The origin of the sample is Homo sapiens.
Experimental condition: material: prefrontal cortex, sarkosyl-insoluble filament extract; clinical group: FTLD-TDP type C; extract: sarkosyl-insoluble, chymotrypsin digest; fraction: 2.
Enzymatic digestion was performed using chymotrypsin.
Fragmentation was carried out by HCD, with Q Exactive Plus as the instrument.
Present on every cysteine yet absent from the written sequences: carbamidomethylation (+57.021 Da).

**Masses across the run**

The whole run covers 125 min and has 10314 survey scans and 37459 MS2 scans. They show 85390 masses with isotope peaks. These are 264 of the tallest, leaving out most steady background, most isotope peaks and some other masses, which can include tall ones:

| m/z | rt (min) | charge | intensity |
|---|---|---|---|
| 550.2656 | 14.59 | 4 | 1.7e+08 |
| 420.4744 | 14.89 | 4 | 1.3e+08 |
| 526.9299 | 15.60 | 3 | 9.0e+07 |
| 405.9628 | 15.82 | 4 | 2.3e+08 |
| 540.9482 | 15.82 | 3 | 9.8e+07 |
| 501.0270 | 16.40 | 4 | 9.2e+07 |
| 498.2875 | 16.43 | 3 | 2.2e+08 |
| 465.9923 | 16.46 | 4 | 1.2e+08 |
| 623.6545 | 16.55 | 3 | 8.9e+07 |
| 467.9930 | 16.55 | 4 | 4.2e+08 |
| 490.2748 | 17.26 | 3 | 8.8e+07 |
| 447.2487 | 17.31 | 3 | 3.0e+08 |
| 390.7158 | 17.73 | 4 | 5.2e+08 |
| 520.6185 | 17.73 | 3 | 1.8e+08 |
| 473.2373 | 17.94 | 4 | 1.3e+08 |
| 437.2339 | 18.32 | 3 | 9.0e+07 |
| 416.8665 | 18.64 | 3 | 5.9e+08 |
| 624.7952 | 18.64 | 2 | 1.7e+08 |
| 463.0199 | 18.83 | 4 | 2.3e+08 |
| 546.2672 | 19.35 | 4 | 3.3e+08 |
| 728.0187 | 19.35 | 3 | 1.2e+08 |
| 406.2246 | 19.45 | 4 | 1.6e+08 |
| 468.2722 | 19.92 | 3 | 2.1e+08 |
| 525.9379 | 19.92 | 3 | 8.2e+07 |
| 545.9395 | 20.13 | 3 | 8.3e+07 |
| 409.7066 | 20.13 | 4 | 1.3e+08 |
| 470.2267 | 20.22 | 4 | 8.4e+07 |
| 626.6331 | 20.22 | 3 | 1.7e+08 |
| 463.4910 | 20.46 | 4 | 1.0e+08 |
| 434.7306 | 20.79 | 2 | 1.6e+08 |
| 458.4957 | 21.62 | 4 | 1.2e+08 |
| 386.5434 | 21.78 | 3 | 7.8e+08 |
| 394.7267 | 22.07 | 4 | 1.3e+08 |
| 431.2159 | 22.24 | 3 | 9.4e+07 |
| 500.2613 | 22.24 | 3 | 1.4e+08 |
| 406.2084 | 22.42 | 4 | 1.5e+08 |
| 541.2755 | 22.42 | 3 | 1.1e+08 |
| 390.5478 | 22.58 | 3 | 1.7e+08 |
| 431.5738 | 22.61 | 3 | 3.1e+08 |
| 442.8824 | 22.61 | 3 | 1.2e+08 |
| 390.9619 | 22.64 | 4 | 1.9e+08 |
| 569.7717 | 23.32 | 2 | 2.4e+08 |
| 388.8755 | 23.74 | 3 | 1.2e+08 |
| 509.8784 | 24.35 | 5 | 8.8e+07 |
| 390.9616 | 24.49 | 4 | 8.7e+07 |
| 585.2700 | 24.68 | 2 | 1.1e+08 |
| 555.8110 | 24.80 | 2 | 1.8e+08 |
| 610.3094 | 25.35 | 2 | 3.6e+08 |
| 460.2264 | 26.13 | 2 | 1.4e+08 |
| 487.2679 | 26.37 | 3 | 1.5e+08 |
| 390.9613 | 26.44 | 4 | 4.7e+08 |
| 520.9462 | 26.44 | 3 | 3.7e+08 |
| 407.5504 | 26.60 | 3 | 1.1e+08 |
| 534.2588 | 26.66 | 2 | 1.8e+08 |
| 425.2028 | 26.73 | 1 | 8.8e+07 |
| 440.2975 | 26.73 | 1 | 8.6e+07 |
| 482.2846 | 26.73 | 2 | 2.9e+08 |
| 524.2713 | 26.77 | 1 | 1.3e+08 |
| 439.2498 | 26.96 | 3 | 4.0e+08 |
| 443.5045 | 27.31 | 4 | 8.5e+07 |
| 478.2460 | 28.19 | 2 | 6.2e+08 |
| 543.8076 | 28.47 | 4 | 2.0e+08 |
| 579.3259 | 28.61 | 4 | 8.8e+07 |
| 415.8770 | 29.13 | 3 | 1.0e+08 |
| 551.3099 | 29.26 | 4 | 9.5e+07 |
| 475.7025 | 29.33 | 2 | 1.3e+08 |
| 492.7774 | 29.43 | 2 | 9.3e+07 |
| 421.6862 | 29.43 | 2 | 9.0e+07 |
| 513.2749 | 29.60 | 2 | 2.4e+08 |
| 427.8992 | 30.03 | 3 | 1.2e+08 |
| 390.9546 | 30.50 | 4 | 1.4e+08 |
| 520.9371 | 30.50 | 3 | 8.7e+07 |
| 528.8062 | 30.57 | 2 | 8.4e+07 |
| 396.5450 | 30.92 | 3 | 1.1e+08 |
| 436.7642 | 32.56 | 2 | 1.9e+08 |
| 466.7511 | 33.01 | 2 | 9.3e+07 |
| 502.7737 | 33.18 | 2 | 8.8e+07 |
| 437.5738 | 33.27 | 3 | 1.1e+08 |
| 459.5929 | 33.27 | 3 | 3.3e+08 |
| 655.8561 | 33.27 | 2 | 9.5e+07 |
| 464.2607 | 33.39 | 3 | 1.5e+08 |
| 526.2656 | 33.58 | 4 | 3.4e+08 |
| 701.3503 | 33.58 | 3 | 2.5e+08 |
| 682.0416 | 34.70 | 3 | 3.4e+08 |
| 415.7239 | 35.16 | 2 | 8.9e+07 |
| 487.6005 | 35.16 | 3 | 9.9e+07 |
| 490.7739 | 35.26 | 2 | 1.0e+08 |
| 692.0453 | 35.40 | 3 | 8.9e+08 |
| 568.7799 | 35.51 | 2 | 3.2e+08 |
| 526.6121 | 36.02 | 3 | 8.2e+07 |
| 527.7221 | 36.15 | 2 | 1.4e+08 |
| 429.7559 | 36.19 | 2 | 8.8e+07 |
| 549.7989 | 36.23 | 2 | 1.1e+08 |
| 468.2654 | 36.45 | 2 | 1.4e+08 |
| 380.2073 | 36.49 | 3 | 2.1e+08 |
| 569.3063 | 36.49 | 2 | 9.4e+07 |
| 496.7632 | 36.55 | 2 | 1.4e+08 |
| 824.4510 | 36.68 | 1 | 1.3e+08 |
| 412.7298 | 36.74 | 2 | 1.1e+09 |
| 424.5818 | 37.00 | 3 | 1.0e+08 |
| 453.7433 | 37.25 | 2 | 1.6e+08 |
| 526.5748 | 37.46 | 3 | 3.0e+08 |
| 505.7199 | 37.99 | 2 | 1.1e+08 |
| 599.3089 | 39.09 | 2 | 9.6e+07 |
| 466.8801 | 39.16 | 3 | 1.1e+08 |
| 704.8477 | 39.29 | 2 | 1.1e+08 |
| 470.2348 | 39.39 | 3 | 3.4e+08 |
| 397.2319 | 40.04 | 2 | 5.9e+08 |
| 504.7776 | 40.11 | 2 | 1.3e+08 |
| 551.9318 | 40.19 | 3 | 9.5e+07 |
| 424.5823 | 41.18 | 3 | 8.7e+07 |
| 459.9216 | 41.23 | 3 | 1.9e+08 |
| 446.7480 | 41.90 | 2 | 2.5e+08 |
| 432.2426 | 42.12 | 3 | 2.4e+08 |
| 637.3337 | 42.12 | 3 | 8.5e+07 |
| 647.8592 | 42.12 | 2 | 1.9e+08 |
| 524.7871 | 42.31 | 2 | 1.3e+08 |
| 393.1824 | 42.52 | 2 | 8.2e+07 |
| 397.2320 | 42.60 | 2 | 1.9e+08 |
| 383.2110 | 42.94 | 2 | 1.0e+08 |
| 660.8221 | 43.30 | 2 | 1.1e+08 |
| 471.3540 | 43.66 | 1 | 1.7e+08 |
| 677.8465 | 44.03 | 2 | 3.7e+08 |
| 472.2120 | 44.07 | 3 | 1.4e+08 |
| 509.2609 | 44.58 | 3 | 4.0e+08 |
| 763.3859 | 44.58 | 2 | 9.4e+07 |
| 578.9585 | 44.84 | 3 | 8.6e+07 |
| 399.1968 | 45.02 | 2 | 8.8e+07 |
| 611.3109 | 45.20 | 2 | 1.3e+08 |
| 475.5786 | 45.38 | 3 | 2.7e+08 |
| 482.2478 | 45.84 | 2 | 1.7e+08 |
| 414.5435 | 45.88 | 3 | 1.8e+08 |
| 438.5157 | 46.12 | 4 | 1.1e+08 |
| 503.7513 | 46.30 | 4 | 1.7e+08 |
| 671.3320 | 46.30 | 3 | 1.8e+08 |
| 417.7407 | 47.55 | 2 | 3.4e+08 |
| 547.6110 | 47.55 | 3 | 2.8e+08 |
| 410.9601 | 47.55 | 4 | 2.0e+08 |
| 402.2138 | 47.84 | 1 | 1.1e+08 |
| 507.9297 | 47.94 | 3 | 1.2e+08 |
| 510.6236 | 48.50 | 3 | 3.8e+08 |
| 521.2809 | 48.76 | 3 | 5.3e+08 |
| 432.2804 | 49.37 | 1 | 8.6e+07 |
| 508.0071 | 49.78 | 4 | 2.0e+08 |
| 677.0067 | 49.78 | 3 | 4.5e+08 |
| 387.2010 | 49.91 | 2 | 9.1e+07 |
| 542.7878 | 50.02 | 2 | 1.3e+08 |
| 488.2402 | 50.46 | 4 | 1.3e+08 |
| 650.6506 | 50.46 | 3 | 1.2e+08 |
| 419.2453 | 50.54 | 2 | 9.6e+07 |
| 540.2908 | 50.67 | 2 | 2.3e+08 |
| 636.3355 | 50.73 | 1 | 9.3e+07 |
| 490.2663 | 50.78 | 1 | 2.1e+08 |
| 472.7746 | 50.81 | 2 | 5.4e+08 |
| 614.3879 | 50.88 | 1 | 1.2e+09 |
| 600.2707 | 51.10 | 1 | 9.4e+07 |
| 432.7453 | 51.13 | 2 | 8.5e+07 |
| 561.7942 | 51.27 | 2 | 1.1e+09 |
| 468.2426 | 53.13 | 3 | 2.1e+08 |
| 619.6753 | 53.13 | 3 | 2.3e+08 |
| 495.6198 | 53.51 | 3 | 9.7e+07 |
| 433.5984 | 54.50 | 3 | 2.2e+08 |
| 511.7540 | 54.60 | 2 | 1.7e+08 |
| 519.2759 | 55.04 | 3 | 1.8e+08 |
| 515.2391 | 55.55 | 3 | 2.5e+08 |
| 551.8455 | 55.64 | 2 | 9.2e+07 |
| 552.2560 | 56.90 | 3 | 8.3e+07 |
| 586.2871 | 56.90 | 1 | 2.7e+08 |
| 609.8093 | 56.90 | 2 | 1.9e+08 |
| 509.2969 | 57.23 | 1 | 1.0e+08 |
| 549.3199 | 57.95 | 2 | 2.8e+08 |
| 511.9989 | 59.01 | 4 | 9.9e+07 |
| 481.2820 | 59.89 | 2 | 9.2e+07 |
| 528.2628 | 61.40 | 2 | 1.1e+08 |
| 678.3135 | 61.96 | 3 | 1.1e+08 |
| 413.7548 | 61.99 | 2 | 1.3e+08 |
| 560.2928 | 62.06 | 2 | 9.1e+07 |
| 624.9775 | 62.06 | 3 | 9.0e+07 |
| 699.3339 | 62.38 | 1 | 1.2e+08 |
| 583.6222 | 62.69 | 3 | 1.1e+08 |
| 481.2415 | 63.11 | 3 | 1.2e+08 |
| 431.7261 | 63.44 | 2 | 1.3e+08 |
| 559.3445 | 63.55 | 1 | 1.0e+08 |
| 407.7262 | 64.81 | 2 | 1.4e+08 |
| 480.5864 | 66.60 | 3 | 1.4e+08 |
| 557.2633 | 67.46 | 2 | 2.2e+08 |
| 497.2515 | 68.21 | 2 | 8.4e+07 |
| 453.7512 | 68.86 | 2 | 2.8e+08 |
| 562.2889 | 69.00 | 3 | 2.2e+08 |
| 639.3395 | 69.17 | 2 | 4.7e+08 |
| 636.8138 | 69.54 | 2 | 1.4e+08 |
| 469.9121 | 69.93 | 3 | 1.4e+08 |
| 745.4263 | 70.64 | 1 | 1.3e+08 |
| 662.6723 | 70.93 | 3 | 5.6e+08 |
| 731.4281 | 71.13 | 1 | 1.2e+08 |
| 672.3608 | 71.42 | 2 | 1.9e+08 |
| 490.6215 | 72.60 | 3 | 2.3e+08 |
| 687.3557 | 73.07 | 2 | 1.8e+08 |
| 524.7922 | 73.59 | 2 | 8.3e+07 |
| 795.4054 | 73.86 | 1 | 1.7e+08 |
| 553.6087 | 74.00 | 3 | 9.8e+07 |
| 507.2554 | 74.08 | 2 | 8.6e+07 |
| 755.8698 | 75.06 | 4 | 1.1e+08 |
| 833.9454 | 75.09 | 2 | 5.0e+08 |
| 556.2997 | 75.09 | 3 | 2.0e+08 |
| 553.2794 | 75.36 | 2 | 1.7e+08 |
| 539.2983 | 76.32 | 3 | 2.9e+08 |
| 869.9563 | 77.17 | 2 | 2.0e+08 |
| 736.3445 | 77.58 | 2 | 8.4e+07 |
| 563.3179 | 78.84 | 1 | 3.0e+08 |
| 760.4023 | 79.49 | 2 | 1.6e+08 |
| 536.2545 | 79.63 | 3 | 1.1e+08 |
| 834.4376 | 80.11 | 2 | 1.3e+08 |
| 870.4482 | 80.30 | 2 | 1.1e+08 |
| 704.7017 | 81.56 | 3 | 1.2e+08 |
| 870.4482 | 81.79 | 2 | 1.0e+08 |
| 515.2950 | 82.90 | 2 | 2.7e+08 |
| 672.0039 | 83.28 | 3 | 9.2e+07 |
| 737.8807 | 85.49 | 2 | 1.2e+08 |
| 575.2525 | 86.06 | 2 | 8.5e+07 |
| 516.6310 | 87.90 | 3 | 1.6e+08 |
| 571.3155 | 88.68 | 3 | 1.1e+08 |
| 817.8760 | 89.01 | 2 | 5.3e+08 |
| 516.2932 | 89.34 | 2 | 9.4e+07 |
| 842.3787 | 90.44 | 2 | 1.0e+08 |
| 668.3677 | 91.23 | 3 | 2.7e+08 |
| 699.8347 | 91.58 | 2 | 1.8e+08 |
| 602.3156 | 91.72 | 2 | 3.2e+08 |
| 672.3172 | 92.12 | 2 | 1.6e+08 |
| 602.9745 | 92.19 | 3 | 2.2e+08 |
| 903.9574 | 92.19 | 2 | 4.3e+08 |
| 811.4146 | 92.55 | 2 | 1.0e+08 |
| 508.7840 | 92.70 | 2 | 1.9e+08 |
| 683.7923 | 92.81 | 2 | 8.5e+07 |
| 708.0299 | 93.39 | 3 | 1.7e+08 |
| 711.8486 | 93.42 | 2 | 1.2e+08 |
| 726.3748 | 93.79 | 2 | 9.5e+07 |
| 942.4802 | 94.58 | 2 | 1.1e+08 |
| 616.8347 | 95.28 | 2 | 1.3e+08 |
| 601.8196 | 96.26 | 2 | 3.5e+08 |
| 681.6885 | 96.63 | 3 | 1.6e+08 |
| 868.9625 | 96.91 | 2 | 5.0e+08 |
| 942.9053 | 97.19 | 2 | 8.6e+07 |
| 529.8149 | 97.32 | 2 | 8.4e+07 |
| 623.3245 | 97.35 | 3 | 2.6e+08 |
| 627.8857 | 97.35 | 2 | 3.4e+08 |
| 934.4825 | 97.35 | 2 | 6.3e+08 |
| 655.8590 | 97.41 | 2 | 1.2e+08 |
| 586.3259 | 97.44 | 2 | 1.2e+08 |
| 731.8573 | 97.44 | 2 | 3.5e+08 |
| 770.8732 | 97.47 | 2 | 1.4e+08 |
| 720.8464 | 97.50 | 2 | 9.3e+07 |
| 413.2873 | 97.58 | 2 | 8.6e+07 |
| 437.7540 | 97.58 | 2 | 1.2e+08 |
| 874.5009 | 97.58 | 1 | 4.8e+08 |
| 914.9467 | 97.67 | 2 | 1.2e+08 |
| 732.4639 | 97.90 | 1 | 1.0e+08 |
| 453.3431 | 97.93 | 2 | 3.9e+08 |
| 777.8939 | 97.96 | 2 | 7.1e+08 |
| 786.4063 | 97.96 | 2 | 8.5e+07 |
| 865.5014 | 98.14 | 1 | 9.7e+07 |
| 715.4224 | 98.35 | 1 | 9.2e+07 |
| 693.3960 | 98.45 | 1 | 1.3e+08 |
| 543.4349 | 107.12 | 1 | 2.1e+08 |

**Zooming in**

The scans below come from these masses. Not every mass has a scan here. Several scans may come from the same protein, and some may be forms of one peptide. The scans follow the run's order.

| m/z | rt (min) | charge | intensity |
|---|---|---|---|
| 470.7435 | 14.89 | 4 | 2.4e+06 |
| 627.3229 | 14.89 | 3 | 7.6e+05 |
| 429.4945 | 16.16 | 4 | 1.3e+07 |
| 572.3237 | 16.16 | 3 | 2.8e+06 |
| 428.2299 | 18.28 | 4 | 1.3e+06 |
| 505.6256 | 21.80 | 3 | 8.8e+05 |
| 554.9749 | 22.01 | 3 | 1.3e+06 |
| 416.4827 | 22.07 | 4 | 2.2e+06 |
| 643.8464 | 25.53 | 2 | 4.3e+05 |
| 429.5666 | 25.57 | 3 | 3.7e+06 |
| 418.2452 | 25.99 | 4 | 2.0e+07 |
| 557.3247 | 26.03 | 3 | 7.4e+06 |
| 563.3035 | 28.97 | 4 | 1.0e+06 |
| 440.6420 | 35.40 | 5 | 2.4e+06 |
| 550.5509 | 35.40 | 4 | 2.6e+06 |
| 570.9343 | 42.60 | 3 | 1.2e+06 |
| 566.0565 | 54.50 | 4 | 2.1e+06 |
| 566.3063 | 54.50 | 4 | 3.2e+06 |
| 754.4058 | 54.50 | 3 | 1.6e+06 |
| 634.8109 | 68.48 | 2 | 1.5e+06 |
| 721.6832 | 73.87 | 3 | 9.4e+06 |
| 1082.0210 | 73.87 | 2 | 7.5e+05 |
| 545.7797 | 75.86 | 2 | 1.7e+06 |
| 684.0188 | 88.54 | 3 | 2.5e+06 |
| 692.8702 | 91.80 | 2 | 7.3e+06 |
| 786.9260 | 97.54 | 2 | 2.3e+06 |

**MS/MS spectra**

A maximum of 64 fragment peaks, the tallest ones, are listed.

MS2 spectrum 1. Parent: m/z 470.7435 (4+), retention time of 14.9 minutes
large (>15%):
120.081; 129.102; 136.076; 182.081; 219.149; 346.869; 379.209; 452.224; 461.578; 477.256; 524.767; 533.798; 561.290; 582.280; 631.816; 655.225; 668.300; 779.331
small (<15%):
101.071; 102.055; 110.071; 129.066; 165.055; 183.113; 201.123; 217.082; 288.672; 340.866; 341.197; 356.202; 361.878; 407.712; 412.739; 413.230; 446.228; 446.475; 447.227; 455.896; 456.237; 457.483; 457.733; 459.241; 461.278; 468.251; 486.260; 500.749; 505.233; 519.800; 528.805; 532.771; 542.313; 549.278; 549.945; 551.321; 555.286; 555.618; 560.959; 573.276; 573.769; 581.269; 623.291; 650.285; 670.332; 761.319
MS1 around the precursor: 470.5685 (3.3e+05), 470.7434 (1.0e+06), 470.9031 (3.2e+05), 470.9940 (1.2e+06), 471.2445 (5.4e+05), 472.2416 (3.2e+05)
Peak assignments: 182.081 -> y1 +Y; 452.224 -> y3 +RN; 581.269 -> y4 +E; 668.300 -> y5 +S; 486.260 -> b8(2+); 650.285 -> y5-H2O; 779.331 -> y6-NH3; 412.739 -> b7-H2O(2+); 413.230 -> b7-NH3(2+); 477.256 -> b8-H2O(2+); 533.798 -> b9-H2O(2+); 102.055 -> a1; 201.123 -> a2; 101.071 -> Q immonium; 136.076 -> Y immonium
Likeliest peptide: EVKNKKDELQSERNY (good, 90%)

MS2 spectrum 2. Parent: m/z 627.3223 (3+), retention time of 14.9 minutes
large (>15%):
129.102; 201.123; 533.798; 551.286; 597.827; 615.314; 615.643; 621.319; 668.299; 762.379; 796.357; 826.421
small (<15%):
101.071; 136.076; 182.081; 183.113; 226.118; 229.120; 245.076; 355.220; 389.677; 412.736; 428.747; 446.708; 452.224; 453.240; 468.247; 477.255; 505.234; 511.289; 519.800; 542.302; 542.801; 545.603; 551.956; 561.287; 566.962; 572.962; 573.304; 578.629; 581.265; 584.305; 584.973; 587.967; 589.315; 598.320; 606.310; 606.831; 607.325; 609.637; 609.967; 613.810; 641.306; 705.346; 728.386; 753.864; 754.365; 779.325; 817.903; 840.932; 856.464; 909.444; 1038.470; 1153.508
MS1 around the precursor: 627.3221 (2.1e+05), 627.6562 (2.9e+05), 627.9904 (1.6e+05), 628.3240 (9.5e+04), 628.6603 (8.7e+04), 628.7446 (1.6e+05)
Same neutral mass as scan 1, at another charge and at about the same time. Shared peaks include that scan's y1, y3, y4 and y5.
Peak assignments: 182.081 -> y1 +Y; 452.224 -> y3 +RN; 581.265 -> y4 +E; 668.299 -> y5 +S; 796.357 -> y6 +Q; 909.444 -> y7 +L; 1038.470 -> y8 +E; 1153.508 -> y9 +D; 641.306 -> y10(2+) +K; 705.346 -> y11(2+) +K; 762.379 -> y12(2+) +N; 826.421 -> y13(2+) +K; 551.286 -> y13(3+); 584.305 -> y14(3+) +V; 229.120 -> b2 +EV; 542.801 -> b9(2+); 606.831 -> b10(2+) +Q; 779.325 -> y6-NH3; 389.677 -> y6-H2O(2+); 446.708 -> y7-NH3(2+); 753.864 -> y12-NH3(2+); 817.903 -> y13-NH3(2+); 453.240 -> b4-H2O; 355.220 -> b6-H2O(2+); 412.736 -> b7-H2O(2+); 477.255 -> b8-H2O(2+); 533.798 -> b9-H2O(2+); 597.827 -> b10-H2O(2+); 598.320 -> b10-NH3(2+); 840.932 -> b14-H2O(2+); 201.123 -> a2; 621.319 -> parent-H2O(3+); 245.076 -> internal DE; 101.071 -> Q immonium; 136.076 -> Y immonium; 754.365 -> y12-NH3(2+) iso1
Likeliest peptide: EVKNKKDELQSERNY (firm, 99%)

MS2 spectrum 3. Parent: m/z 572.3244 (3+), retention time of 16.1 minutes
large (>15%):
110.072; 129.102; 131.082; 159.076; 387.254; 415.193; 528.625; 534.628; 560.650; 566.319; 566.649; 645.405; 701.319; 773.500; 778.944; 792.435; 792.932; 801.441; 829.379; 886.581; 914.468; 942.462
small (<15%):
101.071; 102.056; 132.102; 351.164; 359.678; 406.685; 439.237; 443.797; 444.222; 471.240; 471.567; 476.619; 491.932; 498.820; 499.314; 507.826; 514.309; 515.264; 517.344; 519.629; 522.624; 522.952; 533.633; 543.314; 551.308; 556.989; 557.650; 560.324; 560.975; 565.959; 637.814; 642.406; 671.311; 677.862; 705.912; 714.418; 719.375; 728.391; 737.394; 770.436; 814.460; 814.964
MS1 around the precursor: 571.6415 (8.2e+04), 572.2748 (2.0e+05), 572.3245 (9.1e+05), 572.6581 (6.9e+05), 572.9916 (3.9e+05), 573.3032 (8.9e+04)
Peak assignments: 132.102 -> y1 +L; 517.344 -> y4 +RTK; 645.405 -> y5 +Q; 773.500 -> y6 +K; 387.254 -> y6(2+); 886.581 -> y7 +I; 443.797 -> y7(2+); 507.826 -> y8(2+) +Q; 714.418 -> y11(2+) +RQE; 476.619 -> y11(3+); 778.944 -> y12(2+) +E; 814.460 -> y13(2+) +A; 543.314 -> y13(3+); 159.076 -> b2 +SA; 444.222 -> b4 +ER; 701.319 -> b6 +QE; 351.164 -> b6(2+); 829.379 -> b7 +Q; 415.193 -> b7(2+); 942.462 -> b8 +I; 677.862 -> b11(2+) +KQR; 728.391 -> b12(2+) +T; 792.435 -> b13(2+) +K; 498.820 -> y8-H2O(2+); 499.314 -> y8-NH3(2+); 705.912 -> y11-NH3(2+); 770.436 -> y12-NH3(2+); 406.685 -> b7-NH3(2+); 719.375 -> b12-H2O(2+); 131.082 -> a2; 914.468 -> a8; 566.319 -> parent-H2O(3+); 566.649 -> parent-NH3(3+); 514.309 -> internal KQRT; 101.071 -> Q immonium; 102.056 -> E immonium; 792.932 -> b13(2+) iso1; 814.964 -> y13(2+) iso1
Likeliest peptide: SAERQEQIKQRTKL (firm, 99%)

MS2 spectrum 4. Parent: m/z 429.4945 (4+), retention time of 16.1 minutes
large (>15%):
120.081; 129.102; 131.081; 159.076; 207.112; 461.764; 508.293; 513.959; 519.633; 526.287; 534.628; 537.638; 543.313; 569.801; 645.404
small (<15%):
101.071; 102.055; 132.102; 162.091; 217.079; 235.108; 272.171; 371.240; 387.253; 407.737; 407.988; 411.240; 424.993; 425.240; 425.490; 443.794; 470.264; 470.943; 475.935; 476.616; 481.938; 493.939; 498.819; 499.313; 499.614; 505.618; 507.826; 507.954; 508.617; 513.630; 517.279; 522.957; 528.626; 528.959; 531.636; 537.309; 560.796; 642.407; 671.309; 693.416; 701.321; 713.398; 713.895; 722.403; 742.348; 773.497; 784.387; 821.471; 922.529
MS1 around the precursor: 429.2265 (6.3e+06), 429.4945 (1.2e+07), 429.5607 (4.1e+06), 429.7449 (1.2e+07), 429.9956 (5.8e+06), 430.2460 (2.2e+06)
The same neutral mass as scan 3, at another charge and at about the same time. The peaks in common include that scan's y1, y5, y6, y6(2+), y7(2+), y8(2+), y11(3+) and y13(3+).
Peak assignments: 132.102 -> y1 +L; 645.404 -> y5; 773.497 -> y6 +K; 387.253 -> y6(2+); 443.794 -> y7(2+) +I; 507.826 -> y8(2+) +Q; 476.616 -> y11(3+) +RQE; 519.633 -> y12(3+) +E; 543.313 -> y13(3+) +A; 407.737 -> y13(4+); 159.076 -> b2 +SA; 701.321 -> b6; 528.626 -> b13(3+); 498.819 -> y8-H2O(2+); 499.313 -> y8-NH3(2+); 131.081 -> a2; 424.993 -> parent-H2O(4+); 425.240 -> parent-NH3(4+); 101.071 -> Q immonium; 102.055 -> E immonium; 407.988 -> y13(4+) iso1; 425.490 -> parent-NH3(4+) iso1; 528.959 -> b13(3+) iso1
Likeliest peptide: SAERQEQIKQRTKL (firm, 99%)

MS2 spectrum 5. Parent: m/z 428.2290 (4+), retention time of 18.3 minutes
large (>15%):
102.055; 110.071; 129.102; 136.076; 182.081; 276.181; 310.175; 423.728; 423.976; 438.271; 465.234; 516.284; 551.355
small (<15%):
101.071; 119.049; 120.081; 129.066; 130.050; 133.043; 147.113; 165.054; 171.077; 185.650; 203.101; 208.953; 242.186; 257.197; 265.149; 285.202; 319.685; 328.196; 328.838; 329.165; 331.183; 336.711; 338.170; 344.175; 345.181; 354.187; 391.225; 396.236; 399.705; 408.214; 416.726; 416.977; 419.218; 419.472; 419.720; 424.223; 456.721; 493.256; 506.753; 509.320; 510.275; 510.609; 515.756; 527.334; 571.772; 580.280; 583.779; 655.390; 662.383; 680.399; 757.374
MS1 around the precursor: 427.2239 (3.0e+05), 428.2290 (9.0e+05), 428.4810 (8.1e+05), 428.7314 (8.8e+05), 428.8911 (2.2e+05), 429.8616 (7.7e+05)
Peak assignments: 182.081 -> y1 +Y; 310.175 -> y2 +K; 438.271 -> y3 +K; 551.355 -> y4 +L; 276.181 -> y4(2+); 680.399 -> y5 +E; 391.225 -> y6(2+) +T; 285.202 -> b2 +RK; 527.334 -> b4 +LE; 655.390 -> b5 +Q; 328.196 -> b5(2+); 408.214 -> b6(2+) +C; 465.234 -> b7(2+) +N; 515.756 -> b8(2+) +T; 344.175 -> b8(3+); 580.280 -> b9(2+) +E; 510.275 -> b12(3+) +LKK; 662.383 -> y5-H2O; 583.779 -> y9-NH3(2+); 509.320 -> b4-H2O; 319.685 -> b5-NH3(2+); 399.705 -> b6-NH3(2+); 456.721 -> b7-NH3(2+); 506.753 -> b8-H2O(2+); 571.772 -> b9-NH3(2+); 423.728 -> parent-H2O(4+); 423.976 -> parent-NH3(4+); 242.186 -> internal KL; 257.197 -> internal KK; 101.071 -> Q immonium; 102.055 -> E immonium; 133.043 -> C(cam) immonium; 136.076 -> Y immonium; 424.223 -> parent-NH3(4+) iso1; 510.609 -> b12(3+) iso1
Likeliest peptide: RKLEQCNTELKKY (firm, 99%)

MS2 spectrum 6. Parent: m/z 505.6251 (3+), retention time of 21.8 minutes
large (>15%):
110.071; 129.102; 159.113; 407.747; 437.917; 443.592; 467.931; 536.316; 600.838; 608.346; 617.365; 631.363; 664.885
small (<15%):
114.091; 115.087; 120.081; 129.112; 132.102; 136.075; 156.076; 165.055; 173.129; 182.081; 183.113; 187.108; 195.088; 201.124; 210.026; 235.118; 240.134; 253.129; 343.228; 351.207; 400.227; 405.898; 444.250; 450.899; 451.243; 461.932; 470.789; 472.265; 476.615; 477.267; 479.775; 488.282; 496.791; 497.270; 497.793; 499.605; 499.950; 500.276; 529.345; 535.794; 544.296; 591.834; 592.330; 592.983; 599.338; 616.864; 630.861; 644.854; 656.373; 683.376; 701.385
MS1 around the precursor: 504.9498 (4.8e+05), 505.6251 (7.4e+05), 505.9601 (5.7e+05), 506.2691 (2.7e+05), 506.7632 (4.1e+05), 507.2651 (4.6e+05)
Peak assignments: 132.102 -> y1 +L; 529.345 -> y5; 343.228 -> y6(2+) +R; 407.747 -> y7(2+) +E; 472.265 -> y8(2+) +E; 536.316 -> y9(2+) +K; 600.838 -> y10(2+) +E; 664.885 -> y11(2+) +K; 443.592 -> y11(3+); 476.615 -> y12(3+) +V; 187.108 -> b2 +SV; 444.250 -> b4 +KE; 701.385 -> b6 +KE; 114.091 -> y1-H2O; 591.834 -> y10-H2O(2+); 592.330 -> y10-NH3(2+); 656.373 -> y11-NH3(2+); 683.376 -> b6-H2O; 159.113 -> a2; 499.950 -> parent-NH3(3+); 129.112 -> R immonium
Likeliest peptide: SVKEKEERGIARL (firm, 99%)

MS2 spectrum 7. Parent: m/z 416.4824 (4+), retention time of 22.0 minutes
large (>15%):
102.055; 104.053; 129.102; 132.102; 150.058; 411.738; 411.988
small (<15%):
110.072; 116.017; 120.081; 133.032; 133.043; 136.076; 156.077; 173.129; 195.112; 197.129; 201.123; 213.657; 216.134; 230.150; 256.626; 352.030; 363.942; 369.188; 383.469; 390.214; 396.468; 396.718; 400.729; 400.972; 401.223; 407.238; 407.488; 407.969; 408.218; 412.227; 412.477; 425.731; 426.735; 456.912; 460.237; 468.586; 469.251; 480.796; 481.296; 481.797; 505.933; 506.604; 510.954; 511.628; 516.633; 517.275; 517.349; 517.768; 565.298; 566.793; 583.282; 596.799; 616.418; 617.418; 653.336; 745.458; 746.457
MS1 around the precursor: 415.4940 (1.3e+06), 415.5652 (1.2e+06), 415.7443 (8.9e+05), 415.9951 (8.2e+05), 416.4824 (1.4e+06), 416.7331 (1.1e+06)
Peak assignments: 132.102 -> y1 +L; 517.768 -> y8(2+); 369.188 -> y9(3+) +A; 596.799 -> y10(2+) +S; 653.336 -> y11(2+) +I; 230.150 -> b2 +KT; 468.586 -> b12(3+); 565.298 -> b10-NH3(2+); 411.988 -> parent-H2O(4+); 412.227 -> parent-NH3(4+); 102.055 -> E immonium; 104.053 -> M immonium; 412.477 -> parent-NH3(4+) iso1
Likeliest peptide: KTKISAMKEEKEQL (firm, 99%)

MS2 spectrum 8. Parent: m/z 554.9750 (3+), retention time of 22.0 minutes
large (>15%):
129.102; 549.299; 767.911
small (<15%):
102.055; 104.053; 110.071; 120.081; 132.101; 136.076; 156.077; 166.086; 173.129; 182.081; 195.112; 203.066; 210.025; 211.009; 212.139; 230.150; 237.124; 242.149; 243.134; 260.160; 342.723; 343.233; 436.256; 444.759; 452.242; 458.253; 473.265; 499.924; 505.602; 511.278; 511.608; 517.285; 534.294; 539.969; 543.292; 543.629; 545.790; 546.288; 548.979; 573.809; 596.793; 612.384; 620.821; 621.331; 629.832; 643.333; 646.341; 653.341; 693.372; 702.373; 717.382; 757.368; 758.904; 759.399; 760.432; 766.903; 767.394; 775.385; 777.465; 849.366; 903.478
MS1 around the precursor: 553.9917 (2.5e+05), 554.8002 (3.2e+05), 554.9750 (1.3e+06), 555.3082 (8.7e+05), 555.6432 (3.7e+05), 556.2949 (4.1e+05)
Same neutral mass as scan 7, in a different charge state and at about the same time. Recurring here: that scan's b2, y1, y10(2+) and y11(2+).
Peak assignments: 132.101 -> y1 +L; 260.160 -> y2 +Q; 646.341 -> y5 +EKE; 775.385 -> y6 +E; 903.478 -> y7 +K; 452.242 -> y7(2+); 596.793 -> y10(2+) +SAM; 653.341 -> y11(2+) +I; 717.382 -> y12(2+) +K; 767.911 -> y13(2+) +T; 230.150 -> b2 +KT; 760.432 -> b7; 573.809 -> b10(2+) +KEE; 702.373 -> b12(2+) +KE; 242.149 -> y2-H2O; 243.134 -> y2-NH3; 757.368 -> y6-H2O; 758.904 -> y13-H2O(2+); 759.399 -> y13-NH3(2+); 212.139 -> b2-H2O; 436.256 -> b8-NH3(2+); 693.372 -> b12-H2O(2+); 548.979 -> parent-H2O(3+); 549.299 -> parent-NH3(3+); 343.233 -> internal TKI; 102.055 -> E immonium; 104.053 -> M immonium
Likeliest peptide: KTKISAMKEEKEQL (firm, 99%)

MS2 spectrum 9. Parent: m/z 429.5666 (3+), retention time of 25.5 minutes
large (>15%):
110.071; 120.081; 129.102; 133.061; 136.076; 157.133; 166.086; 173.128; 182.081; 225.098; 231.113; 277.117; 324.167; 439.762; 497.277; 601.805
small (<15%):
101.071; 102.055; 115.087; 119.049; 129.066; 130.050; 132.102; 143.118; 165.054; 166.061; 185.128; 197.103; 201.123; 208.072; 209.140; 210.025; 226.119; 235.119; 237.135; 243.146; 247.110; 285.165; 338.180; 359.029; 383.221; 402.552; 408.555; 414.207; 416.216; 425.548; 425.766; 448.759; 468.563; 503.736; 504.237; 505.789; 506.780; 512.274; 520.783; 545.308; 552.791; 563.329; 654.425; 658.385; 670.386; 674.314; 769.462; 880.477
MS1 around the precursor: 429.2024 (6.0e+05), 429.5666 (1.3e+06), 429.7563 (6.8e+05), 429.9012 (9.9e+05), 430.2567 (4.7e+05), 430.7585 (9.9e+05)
Peak assignments: 166.086 -> y1 +F; 225.098 -> b2 +SH; 324.167 -> b3 +V; 383.221 -> b7(2+); 439.762 -> b8(2+) +L; 497.277 -> b9(2+) +D; 277.117 -> y2-NH3; 552.791 -> b10-NH3(2+); 197.103 -> a2; 101.071 -> Q immonium; 110.071 -> H immonium; 120.081 -> F immonium
Likeliest peptide: SHVNKKALDQF (firm, 99%)

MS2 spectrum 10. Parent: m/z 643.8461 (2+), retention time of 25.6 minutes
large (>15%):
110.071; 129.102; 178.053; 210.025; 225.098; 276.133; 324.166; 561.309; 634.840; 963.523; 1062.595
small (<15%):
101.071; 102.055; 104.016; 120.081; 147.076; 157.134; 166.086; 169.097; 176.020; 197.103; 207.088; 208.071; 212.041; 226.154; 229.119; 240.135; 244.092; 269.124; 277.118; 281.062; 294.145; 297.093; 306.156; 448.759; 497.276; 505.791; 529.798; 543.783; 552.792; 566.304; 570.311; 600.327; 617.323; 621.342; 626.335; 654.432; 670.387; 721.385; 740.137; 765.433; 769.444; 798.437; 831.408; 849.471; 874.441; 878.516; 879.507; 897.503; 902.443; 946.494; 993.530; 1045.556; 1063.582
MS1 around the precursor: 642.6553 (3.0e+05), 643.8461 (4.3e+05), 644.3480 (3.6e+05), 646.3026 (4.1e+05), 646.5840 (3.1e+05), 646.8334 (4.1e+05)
The same neutral mass as scan 9, in a different charge state and at about the same time. Shared peaks include scan 9's b2, b3, b9(2+) and y1.
Peak assignments: 166.086 -> y1 +F; 294.145 -> y2 +Q; 721.385 -> y6; 849.471 -> y7 +K; 963.523 -> y8 +N; 1062.595 -> y9 +V; 600.327 -> y10(2+) +H; 225.098 -> b2 +SH; 324.166 -> b3 +V; 566.304 -> b5 +NK; 765.433 -> b7 +KA; 878.516 -> b8 +L; 497.276 -> b9(2+) +D; 561.309 -> b10(2+) +Q; 276.133 -> y2-H2O; 277.118 -> y2-NH3; 946.494 -> y8-NH3; 1045.556 -> y9-NH3; 207.088 -> b2-H2O; 306.156 -> b3-H2O; 552.792 -> b10-NH3(2+); 197.103 -> a2; 634.840 -> parent-H2O(2+); 229.119 -> internal LD; 244.092 -> internal DQ; 101.071 -> Q immonium; 110.071 -> H immonium; 120.081 -> F immonium
Likeliest peptide: SHVNKKALDQF (firm, 99%)

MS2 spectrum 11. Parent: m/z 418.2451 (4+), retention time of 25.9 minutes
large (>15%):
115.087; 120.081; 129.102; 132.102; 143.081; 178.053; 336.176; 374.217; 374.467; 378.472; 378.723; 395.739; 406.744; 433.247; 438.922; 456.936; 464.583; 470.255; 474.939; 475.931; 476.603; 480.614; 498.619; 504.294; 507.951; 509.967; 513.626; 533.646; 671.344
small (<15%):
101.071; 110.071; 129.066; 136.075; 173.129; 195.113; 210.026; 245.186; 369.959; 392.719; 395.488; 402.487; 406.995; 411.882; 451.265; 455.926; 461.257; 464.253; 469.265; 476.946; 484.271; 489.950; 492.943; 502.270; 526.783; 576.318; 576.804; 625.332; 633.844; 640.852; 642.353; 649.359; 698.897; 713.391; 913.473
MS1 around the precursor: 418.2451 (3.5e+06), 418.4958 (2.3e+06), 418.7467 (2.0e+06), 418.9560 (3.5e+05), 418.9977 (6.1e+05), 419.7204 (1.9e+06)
Peak assignments: 132.102 -> y1 +L; 245.186 -> y2 +L; 509.967 -> y12(3+); 533.646 -> y13(3+) +A; 143.081 -> b2 +AA; 671.344 -> b6; 336.176 -> b6(2+); 392.719 -> b7(2+) +L; 913.473 -> b8 +E; 649.359 -> b11(2+) +KKQ; 433.247 -> b11(3+); 713.391 -> b12(2+) +Q; 475.931 -> b12(3+); 513.626 -> b13(3+) +L; 484.271 -> y4-NH3; 640.852 -> b11-NH3(2+); 115.087 -> a2; 101.071 -> Q immonium
Likeliest peptide: AAKREDLEKKQQLL (firm, 99%)

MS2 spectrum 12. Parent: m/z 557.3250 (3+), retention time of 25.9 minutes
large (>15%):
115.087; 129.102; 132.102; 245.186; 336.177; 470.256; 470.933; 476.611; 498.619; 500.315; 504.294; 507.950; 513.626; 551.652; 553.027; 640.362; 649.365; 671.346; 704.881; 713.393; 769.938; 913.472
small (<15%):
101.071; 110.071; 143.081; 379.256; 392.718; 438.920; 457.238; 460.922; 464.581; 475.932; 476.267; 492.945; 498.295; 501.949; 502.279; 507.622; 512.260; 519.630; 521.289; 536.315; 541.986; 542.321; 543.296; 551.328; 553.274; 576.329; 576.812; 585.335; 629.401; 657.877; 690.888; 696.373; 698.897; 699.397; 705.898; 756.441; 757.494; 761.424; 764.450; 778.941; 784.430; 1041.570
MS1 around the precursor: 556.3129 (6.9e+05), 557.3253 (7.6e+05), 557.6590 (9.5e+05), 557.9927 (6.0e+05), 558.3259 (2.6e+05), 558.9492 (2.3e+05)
Same neutral mass as scan 11, in a different charge state and at about the same time. Shared peaks include scan 11's b6, b6(2+), b7(2+), b8, b11(2+), b12(2+), y1 and y2.
Peak assignments: 132.102 -> y1 +L; 245.186 -> y2 +L; 629.401 -> y5 +KQQ; 757.494 -> y6 +K; 500.315 -> y8(2+) +LE; 764.450 -> y12(2+); 143.081 -> b2 +AA; 671.346 -> b6; 336.177 -> b6(2+); 784.430 -> b7 +L; 392.718 -> b7(2+); 913.472 -> b8 +E; 457.238 -> b8(2+); 1041.570 -> b9 +K; 521.289 -> b9(2+); 585.335 -> b10(2+) +K; 649.365 -> b11(2+) +Q; 713.393 -> b12(2+) +Q; 769.938 -> b13(2+) +L; 576.329 -> b10-H2O(2+); 640.362 -> b11-H2O(2+); 704.881 -> b12-NH3(2+); 761.424 -> b13-NH3(2+); 115.087 -> a2; 756.441 -> a7; 551.652 -> parent-NH3(3+); 101.071 -> Q immonium
Likeliest peptide: AAKREDLEKKQQLL (firm, 99%)

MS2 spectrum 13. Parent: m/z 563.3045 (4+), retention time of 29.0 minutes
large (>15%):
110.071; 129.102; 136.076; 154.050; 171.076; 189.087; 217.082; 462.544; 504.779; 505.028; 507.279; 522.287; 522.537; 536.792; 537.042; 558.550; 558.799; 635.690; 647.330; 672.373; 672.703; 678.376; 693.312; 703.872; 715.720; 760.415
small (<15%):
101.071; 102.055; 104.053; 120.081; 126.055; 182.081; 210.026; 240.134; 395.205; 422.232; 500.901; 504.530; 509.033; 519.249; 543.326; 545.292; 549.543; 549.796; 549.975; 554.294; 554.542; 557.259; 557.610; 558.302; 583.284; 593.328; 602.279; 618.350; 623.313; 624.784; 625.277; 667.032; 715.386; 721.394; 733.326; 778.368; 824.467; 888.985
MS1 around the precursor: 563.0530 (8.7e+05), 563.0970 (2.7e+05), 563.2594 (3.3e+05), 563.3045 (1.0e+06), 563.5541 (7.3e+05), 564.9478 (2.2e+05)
Peak assignments: 182.081 -> y1 +Y; 395.205 -> y3 +RG; 623.313 -> y5 +LD; 583.284 -> y9(2+); 647.330 -> y10(2+) +K; 703.872 -> y11(2+) +I; 760.415 -> y12(2+) +L; 507.279 -> y12(3+); 824.467 -> y13(2+) +K; 549.975 -> y13(3+); 888.985 -> y14(2+) +E; 635.690 -> y15(3+) +K; 678.376 -> y16(3+) +Q; 509.033 -> y16(4+); 721.394 -> y17(3+) +E; 217.082 -> b2 +SE; 602.279 -> b5 +QKE; 422.232 -> b7(2+) +KL; 189.087 -> a2; 558.550 -> parent-H2O(4+); 558.799 -> parent-NH3(4+); 101.071 -> Q immonium; 102.055 -> E immonium; 136.076 -> Y immonium
Likeliest peptide: SEQKEKLIKRQEELDRGY at M+1 (firm, 99%)

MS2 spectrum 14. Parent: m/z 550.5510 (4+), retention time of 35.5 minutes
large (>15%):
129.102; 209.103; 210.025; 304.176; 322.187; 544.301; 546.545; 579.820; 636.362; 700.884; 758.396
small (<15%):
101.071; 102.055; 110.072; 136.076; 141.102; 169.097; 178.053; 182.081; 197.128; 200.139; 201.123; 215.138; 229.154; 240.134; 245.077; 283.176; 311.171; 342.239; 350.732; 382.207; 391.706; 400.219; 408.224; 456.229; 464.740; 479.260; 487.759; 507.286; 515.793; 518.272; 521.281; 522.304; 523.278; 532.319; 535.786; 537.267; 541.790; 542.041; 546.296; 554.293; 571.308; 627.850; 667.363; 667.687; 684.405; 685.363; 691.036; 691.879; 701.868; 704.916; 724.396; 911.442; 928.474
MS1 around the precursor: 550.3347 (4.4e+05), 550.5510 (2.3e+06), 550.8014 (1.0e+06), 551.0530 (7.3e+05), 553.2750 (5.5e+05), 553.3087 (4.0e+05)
Peak assignments: 350.732 -> y5(2+); 515.793 -> y8(2+) +NSE; 544.301 -> y9(2+) +G; 579.820 -> y10(2+) +A; 636.362 -> y11(2+) +L; 700.884 -> y12(2+) +E; 758.396 -> y13(2+) +D; 691.036 -> y18(3+); 200.139 -> b2 +KA; 684.405 -> b6; 400.219 -> b7(2+) +D; 928.474 -> b8 +E; 464.740 -> b8(2+); 521.281 -> b9(2+) +L; 535.786 -> y9-NH3(2+); 571.308 -> y10-NH3(2+); 627.850 -> y11-NH3(2+); 691.879 -> y12-H2O(2+); 391.706 -> b7-NH3(2+); 911.442 -> b8-NH3; 456.229 -> b8-NH3(2+); 546.296 -> parent-NH3(4+); 245.077 -> internal DE; 101.071 -> Q immonium; 102.055 -> E immonium; 546.545 -> parent-NH3(4+) iso1
Likeliest peptide: KAKDLQDELAGNSEQRKRL (firm, 99%)

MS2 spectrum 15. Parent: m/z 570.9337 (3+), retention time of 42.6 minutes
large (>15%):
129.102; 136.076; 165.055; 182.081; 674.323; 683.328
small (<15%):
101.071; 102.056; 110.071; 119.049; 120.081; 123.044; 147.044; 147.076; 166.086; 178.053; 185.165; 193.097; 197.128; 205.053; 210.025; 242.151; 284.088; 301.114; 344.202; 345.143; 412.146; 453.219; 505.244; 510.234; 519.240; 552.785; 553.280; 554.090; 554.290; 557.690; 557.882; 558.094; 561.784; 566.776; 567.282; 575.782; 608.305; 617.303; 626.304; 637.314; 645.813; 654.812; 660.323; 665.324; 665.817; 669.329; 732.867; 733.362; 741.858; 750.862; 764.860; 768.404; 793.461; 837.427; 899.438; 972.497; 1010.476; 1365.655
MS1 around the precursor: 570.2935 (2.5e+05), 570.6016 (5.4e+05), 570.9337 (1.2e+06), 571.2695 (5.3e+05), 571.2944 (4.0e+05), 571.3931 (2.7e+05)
Peak assignments: 182.081 -> y1 +Y; 345.143 -> y2 +Y; 519.240 -> b10(2+); 575.782 -> b11(2+) +L; 626.304 -> b12(2+) +T; 654.812 -> b13(2+) +G; 1365.655 -> b14 +G; 683.328 -> b14(2+); 764.860 -> b15(2+) +Y; 284.088 -> b3-H2O; 412.146 -> b4-H2O; 510.234 -> b10-H2O(2+); 566.776 -> b11-H2O(2+); 617.303 -> b12-H2O(2+); 645.813 -> b13-H2O(2+); 674.323 -> b14-H2O(2+); 102.056 -> a1; 242.151 -> internal GAL; 301.114 -> internal GDQ; 101.071 -> Q immonium; 110.071 -> H immonium; 136.076 -> Y immonium; 567.282 -> b11-H2O(2+) iso1
Likeliest peptide: EGDQVSHRGALTGGYY at M+1 (good, 90%)

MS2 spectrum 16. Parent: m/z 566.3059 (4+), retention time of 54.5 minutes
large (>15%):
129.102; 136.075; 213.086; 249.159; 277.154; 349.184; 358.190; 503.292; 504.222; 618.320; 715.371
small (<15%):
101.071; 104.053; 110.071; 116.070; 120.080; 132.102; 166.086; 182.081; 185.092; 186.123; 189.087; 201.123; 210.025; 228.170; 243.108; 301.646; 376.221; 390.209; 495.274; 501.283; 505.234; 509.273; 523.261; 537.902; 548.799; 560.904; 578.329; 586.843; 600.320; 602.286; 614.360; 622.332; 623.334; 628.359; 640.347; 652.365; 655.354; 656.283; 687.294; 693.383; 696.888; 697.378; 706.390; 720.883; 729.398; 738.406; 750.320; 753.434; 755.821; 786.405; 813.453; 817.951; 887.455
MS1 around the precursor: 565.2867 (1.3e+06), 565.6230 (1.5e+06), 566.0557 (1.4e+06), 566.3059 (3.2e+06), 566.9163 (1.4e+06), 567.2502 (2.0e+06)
Peak assignments: 132.102 -> y1 +L; 503.292 -> y4 +SQR; 618.320 -> y5 +D; 715.371 -> y6 +P; 358.190 -> y6(2+); 786.405 -> y7 +A; 887.455 -> y8 +T; 277.154 -> b2 +YI; 376.221 -> b3 +V; 586.843 -> b10(2+); 652.365 -> b11(2+) +M; 738.406 -> b13(2+) +AT; 349.184 -> y6-H2O(2+); 614.360 -> b5-H2O; 578.329 -> b10-NH3(2+); 729.398 -> b13-H2O(2+); 249.159 -> a2; 185.092 -> internal PD-CO; 186.123 -> internal GK; 213.086 -> internal PD; 228.170 -> internal VK; 243.108 -> internal NQ; 101.071 -> Q immonium; 104.053 -> M immonium; 136.075 -> Y immonium
Likeliest peptide: YIVKQGKINQMATAPDSQRL at M+1 (firm, 99%)

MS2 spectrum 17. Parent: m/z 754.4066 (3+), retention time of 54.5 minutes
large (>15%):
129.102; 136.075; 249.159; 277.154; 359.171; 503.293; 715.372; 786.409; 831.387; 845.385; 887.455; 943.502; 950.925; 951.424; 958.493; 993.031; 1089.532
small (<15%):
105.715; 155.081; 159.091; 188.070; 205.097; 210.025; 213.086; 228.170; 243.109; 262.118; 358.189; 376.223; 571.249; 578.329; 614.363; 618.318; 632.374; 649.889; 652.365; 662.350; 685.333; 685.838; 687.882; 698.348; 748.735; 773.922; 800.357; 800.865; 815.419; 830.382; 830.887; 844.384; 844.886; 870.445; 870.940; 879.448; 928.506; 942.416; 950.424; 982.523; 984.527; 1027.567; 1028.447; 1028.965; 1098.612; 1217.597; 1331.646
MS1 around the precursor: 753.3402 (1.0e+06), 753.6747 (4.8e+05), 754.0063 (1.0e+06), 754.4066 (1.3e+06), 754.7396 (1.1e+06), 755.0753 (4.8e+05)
Peak assignments: 503.293 -> y4; 618.318 -> y5 +D; 715.372 -> y6 +P; 358.189 -> y6(2+); 786.409 -> y7 +A; 887.455 -> y8 +T; 958.493 -> y9 +A; 1089.532 -> y10 +M; 1217.597 -> y11 +Q; 1331.646 -> y12 +N; 815.419 -> y15(2+) +GKI; 879.448 -> y16(2+) +Q; 943.502 -> y17(2+) +K; 993.031 -> y18(2+) +V; 277.154 -> b2 +YI; 376.223 -> b3 +V; 632.374 -> b5 +KQ; 652.365 -> b11(2+); 687.882 -> b12(2+) +A; 773.922 -> b14(2+) +TA; 698.348 -> y6-NH3; 870.940 -> y16-NH3(2+); 984.527 -> y18-NH3(2+); 614.363 -> b5-H2O; 578.329 -> b10-NH3(2+); 249.159 -> a2; 748.735 -> parent-NH3(3+); 213.086 -> internal PD; 228.170 -> internal VK; 243.109 -> internal NQ; 136.075 -> Y immonium
Likeliest peptide: YIVKQGKINQMATAPDSQRL (firm, 99%)

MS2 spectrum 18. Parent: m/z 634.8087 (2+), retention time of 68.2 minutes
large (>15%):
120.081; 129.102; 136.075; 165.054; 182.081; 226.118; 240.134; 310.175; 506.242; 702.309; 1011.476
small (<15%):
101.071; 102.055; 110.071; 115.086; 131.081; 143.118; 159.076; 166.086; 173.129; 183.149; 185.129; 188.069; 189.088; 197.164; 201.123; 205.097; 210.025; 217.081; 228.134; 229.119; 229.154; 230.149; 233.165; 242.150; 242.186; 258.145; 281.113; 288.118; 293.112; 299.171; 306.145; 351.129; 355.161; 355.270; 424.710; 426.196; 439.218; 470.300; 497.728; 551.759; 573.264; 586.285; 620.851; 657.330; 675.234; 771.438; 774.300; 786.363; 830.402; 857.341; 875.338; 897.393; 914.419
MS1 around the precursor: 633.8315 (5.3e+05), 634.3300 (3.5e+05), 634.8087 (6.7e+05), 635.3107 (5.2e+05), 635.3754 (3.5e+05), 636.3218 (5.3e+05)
Peak assignments: 182.081 -> y1 +Y; 310.175 -> y2 +K; 439.218 -> y3 +E; 586.285 -> y4 +F; 786.363 -> y6 +EA; 914.419 -> y7 +Q; 1011.476 -> y8 +P; 506.242 -> y8(2+); 258.145 -> b3 +GSL; 830.402 -> b8; 897.393 -> y7-NH3; 497.728 -> y8-NH3(2+); 240.134 -> b3-H2O; 230.149 -> a3; 173.129 -> internal SL-CO; 201.123 -> internal SL; 226.118 -> internal PQ; 355.161 -> internal PQE; 426.196 -> internal PQEA; 573.264 -> internal PQEAF; 702.309 -> internal PQEAFE; 101.071 -> Q immonium; 102.055 -> E immonium; 120.081 -> F immonium; 136.075 -> Y immonium
Likeliest peptide: GSLPQEAFEKY (firm, 99%)

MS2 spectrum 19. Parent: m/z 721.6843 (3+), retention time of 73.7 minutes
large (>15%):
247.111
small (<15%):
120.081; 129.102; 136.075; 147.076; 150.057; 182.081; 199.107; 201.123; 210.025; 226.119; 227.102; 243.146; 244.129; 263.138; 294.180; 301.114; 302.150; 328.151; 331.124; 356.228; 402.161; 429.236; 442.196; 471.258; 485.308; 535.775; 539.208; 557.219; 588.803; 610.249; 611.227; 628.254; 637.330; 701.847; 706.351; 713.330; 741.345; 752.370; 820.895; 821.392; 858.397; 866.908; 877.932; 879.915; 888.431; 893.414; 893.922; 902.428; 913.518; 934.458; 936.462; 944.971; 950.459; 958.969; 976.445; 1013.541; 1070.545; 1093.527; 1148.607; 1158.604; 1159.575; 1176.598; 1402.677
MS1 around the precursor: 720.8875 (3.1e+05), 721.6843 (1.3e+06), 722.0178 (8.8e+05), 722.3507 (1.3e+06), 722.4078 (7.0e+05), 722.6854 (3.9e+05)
Peak assignments: 150.057 -> y1 +M; 247.111 -> y2 +P; 243.146 -> b2 +NK; 356.228 -> b3 +L; 471.258 -> b4 +D; 1013.541 -> b9; 1176.598 -> b10 +Y; 588.803 -> b10(2+); 637.330 -> b11(2+) +P; 1402.677 -> b12 +E; 701.847 -> b12(2+); 752.370 -> b13(2+) +T; 866.908 -> b15(2+) +ND; 902.428 -> b16(2+) +A; 958.969 -> b17(2+) +I; 226.119 -> b2-NH3; 1159.575 -> b10-NH3; 858.397 -> b15-NH3(2+); 893.414 -> b16-H2O(2+); 893.922 -> b16-NH3(2+); 950.459 -> b17-NH3(2+); 1148.607 -> a10; 199.107 -> internal PE-CO; 227.102 -> internal PE; 301.114 -> internal NDA; 328.151 -> internal PET; 331.124 -> internal TND; 402.161 -> internal TNDA; 557.219 -> internal PETND; 628.254 -> internal PETNDA; 136.075 -> Y immonium
Likeliest peptide: NKLDVRDTAYPETNDAIPM (firm, 99%)

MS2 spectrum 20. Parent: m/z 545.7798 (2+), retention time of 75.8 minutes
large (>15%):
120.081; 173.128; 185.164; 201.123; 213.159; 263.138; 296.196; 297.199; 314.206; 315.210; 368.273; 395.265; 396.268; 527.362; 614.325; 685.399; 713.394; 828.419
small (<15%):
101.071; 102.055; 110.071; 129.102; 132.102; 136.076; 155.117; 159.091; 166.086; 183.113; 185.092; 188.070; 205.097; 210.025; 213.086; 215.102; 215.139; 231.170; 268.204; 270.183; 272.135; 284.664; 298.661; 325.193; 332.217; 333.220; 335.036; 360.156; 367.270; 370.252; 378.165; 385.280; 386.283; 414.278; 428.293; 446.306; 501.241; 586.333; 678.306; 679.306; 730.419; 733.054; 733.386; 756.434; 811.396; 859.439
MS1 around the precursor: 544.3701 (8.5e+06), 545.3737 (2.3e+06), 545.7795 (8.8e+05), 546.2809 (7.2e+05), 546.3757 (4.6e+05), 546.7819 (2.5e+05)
Peak assignments: 166.086 -> y1 +F; 263.138 -> y2 +P; 378.165 -> y3 +D; 272.135 -> b2 +RD; 501.241 -> b4 +QT; 614.325 -> b5 +I; 713.394 -> b6 +V; 828.419 -> b7 +D; 360.156 -> y3-H2O; 298.661 -> b5-H2O(2+); 811.396 -> b7-NH3; 586.333 -> a5; 685.399 -> a6; 296.196 -> internal TIV-H2O; 314.206 -> internal TIV; 101.071 -> Q immonium; 120.081 -> F immonium
Likeliest peptide: RDQTIVDPF (firm, 99%)

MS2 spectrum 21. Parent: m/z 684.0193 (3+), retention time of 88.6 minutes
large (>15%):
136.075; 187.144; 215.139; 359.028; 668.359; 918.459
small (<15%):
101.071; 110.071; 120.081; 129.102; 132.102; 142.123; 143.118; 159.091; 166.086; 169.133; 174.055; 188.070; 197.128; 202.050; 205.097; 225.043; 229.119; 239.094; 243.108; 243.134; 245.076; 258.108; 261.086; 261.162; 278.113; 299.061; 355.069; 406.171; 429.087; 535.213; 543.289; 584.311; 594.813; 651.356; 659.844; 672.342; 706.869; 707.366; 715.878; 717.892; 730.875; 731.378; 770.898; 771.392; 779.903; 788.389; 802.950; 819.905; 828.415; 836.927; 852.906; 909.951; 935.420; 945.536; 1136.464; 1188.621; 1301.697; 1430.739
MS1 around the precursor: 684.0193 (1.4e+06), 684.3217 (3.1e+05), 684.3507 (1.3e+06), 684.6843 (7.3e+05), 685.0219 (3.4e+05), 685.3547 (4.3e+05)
Peak assignments: 132.102 -> y1 +L; 945.536 -> y8; 1188.621 -> y10 +NE; 594.813 -> y10(2+); 1301.697 -> y11 +L; 651.356 -> y11(2+); 1430.739 -> y12 +E; 715.878 -> y12(2+); 779.903 -> y13(2+) +Q; 836.927 -> y14(2+) +N; 918.459 -> y15(2+) +Y; 215.139 -> b2 +TI; 243.134 -> y2-H2O; 706.869 -> y12-H2O(2+); 707.366 -> y12-NH3(2+); 770.898 -> y13-H2O(2+); 771.392 -> y13-NH3(2+); 828.415 -> y14-NH3(2+); 909.951 -> y15-NH3(2+); 197.128 -> b2-H2O; 187.144 -> a2; 229.119 -> internal LD; 243.108 -> internal NQ; 245.076 -> internal DE; 258.108 -> internal QE; 278.113 -> internal YN; 406.171 -> internal YNQ; 535.213 -> internal YNQE; 101.071 -> Q immonium; 136.075 -> Y immonium
Likeliest peptide: TIYNQELNETRAKLDEL (firm, 99%)

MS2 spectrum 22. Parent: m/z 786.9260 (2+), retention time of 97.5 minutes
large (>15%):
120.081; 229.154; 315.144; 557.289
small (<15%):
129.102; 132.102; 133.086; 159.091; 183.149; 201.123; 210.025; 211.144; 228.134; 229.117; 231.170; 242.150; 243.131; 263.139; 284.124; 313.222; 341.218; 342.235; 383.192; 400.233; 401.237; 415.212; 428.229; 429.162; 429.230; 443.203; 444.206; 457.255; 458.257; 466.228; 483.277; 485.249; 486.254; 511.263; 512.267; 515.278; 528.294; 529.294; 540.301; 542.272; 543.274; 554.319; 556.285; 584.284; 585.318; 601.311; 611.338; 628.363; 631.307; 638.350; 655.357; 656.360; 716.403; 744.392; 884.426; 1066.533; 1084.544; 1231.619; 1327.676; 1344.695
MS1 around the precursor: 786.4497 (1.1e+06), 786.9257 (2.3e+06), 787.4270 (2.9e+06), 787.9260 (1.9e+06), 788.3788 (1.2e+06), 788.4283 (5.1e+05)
Peak assignments: 132.102 -> y1 +L; 229.154 -> y2 +P; 342.235 -> y3 +L; 601.311 -> b5; 884.426 -> b8 +PGE; 1084.544 -> b10 +VT; 1231.619 -> b11 +F; 1344.695 -> b12 +L; 211.144 -> y2-H2O; 584.284 -> b5-NH3; 1066.533 -> b10-H2O; 1327.676 -> b12-NH3; 284.124 -> internal PGE; 383.192 -> internal PGEV; 631.307 -> internal PGEVTF; 120.081 -> F immonium
Likeliest peptide: NKMNLPGEVTFLPL (good, 90%)

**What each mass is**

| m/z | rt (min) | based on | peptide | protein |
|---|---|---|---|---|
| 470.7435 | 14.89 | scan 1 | EVKNKKDELQSERNY | SMC3 |
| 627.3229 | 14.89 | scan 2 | EVKNKKDELQSERNY | SMC3 |
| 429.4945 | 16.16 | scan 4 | SAERQEQIKQRTKL | SMC3 |
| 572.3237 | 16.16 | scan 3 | SAERQEQIKQRTKL | SMC3 |
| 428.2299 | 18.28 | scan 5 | RKLEQCNTELKKY | SMC3 |
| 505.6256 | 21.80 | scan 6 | SVKEKEERGIARL | SMC3 |
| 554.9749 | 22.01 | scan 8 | KTKISAMKEEKEQL | SMC3 |
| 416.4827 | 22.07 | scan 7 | KTKISAMKEEKEQL | SMC3 |
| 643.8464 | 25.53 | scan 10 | SHVNKKALDQF | SMC3 |
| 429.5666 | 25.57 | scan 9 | SHVNKKALDQF | SMC3 |
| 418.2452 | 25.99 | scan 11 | AAKREDLEKKQQLL | SMC3 |
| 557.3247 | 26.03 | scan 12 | AAKREDLEKKQQLL | SMC3 |
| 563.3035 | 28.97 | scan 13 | SEQKEKLIKRQEELDRGY at M+1 | SMC3 |
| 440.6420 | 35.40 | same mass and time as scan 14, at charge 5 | KAKDLQDELAGNSEQRKRL | SMC3 |
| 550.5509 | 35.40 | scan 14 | KAKDLQDELAGNSEQRKRL | SMC3 |
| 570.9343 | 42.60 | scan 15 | EGDQVSHRGALTGGYY at M+1 | SMC3 |
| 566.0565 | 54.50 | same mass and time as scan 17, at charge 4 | YIVKQGKINQMATAPDSQRL | SMC3 |
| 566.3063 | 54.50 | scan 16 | YIVKQGKINQMATAPDSQRL at M+1 | SMC3 |
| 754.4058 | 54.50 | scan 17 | YIVKQGKINQMATAPDSQRL | SMC3 |
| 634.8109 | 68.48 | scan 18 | GSLPQEAFEKY | SMC3 |
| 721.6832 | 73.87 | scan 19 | NKLDVRDTAYPETNDAIPM | SMC3 |
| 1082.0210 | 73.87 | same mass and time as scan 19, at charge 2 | NKLDVRDTAYPETNDAIPM | SMC3 |
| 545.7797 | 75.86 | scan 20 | RDQTIVDPF | SMC3 |
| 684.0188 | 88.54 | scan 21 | TIYNQELNETRAKLDEL | SMC3 |
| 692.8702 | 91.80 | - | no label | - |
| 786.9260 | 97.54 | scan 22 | NKMNLPGEVTFLPL | SMC3 |

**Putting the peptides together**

- Scans 1, 2, 3, 4, 5, 6, 7, 8, 9, 10, 11, 12, 13, 14, 15, 16, 17, 18, 19, 20, 21 and 22: 16 peptides of Structural maintenance of chromosomes protein 3 (SMC3, Q9UQE7). These scans cover residues 15-23, 137-156, 226-242, 278-305, 308-326, 353-365, 457-471, 484-497, 577-609, 654-669, 947-957, 967-990 and 994-1011 of its 1217 residues.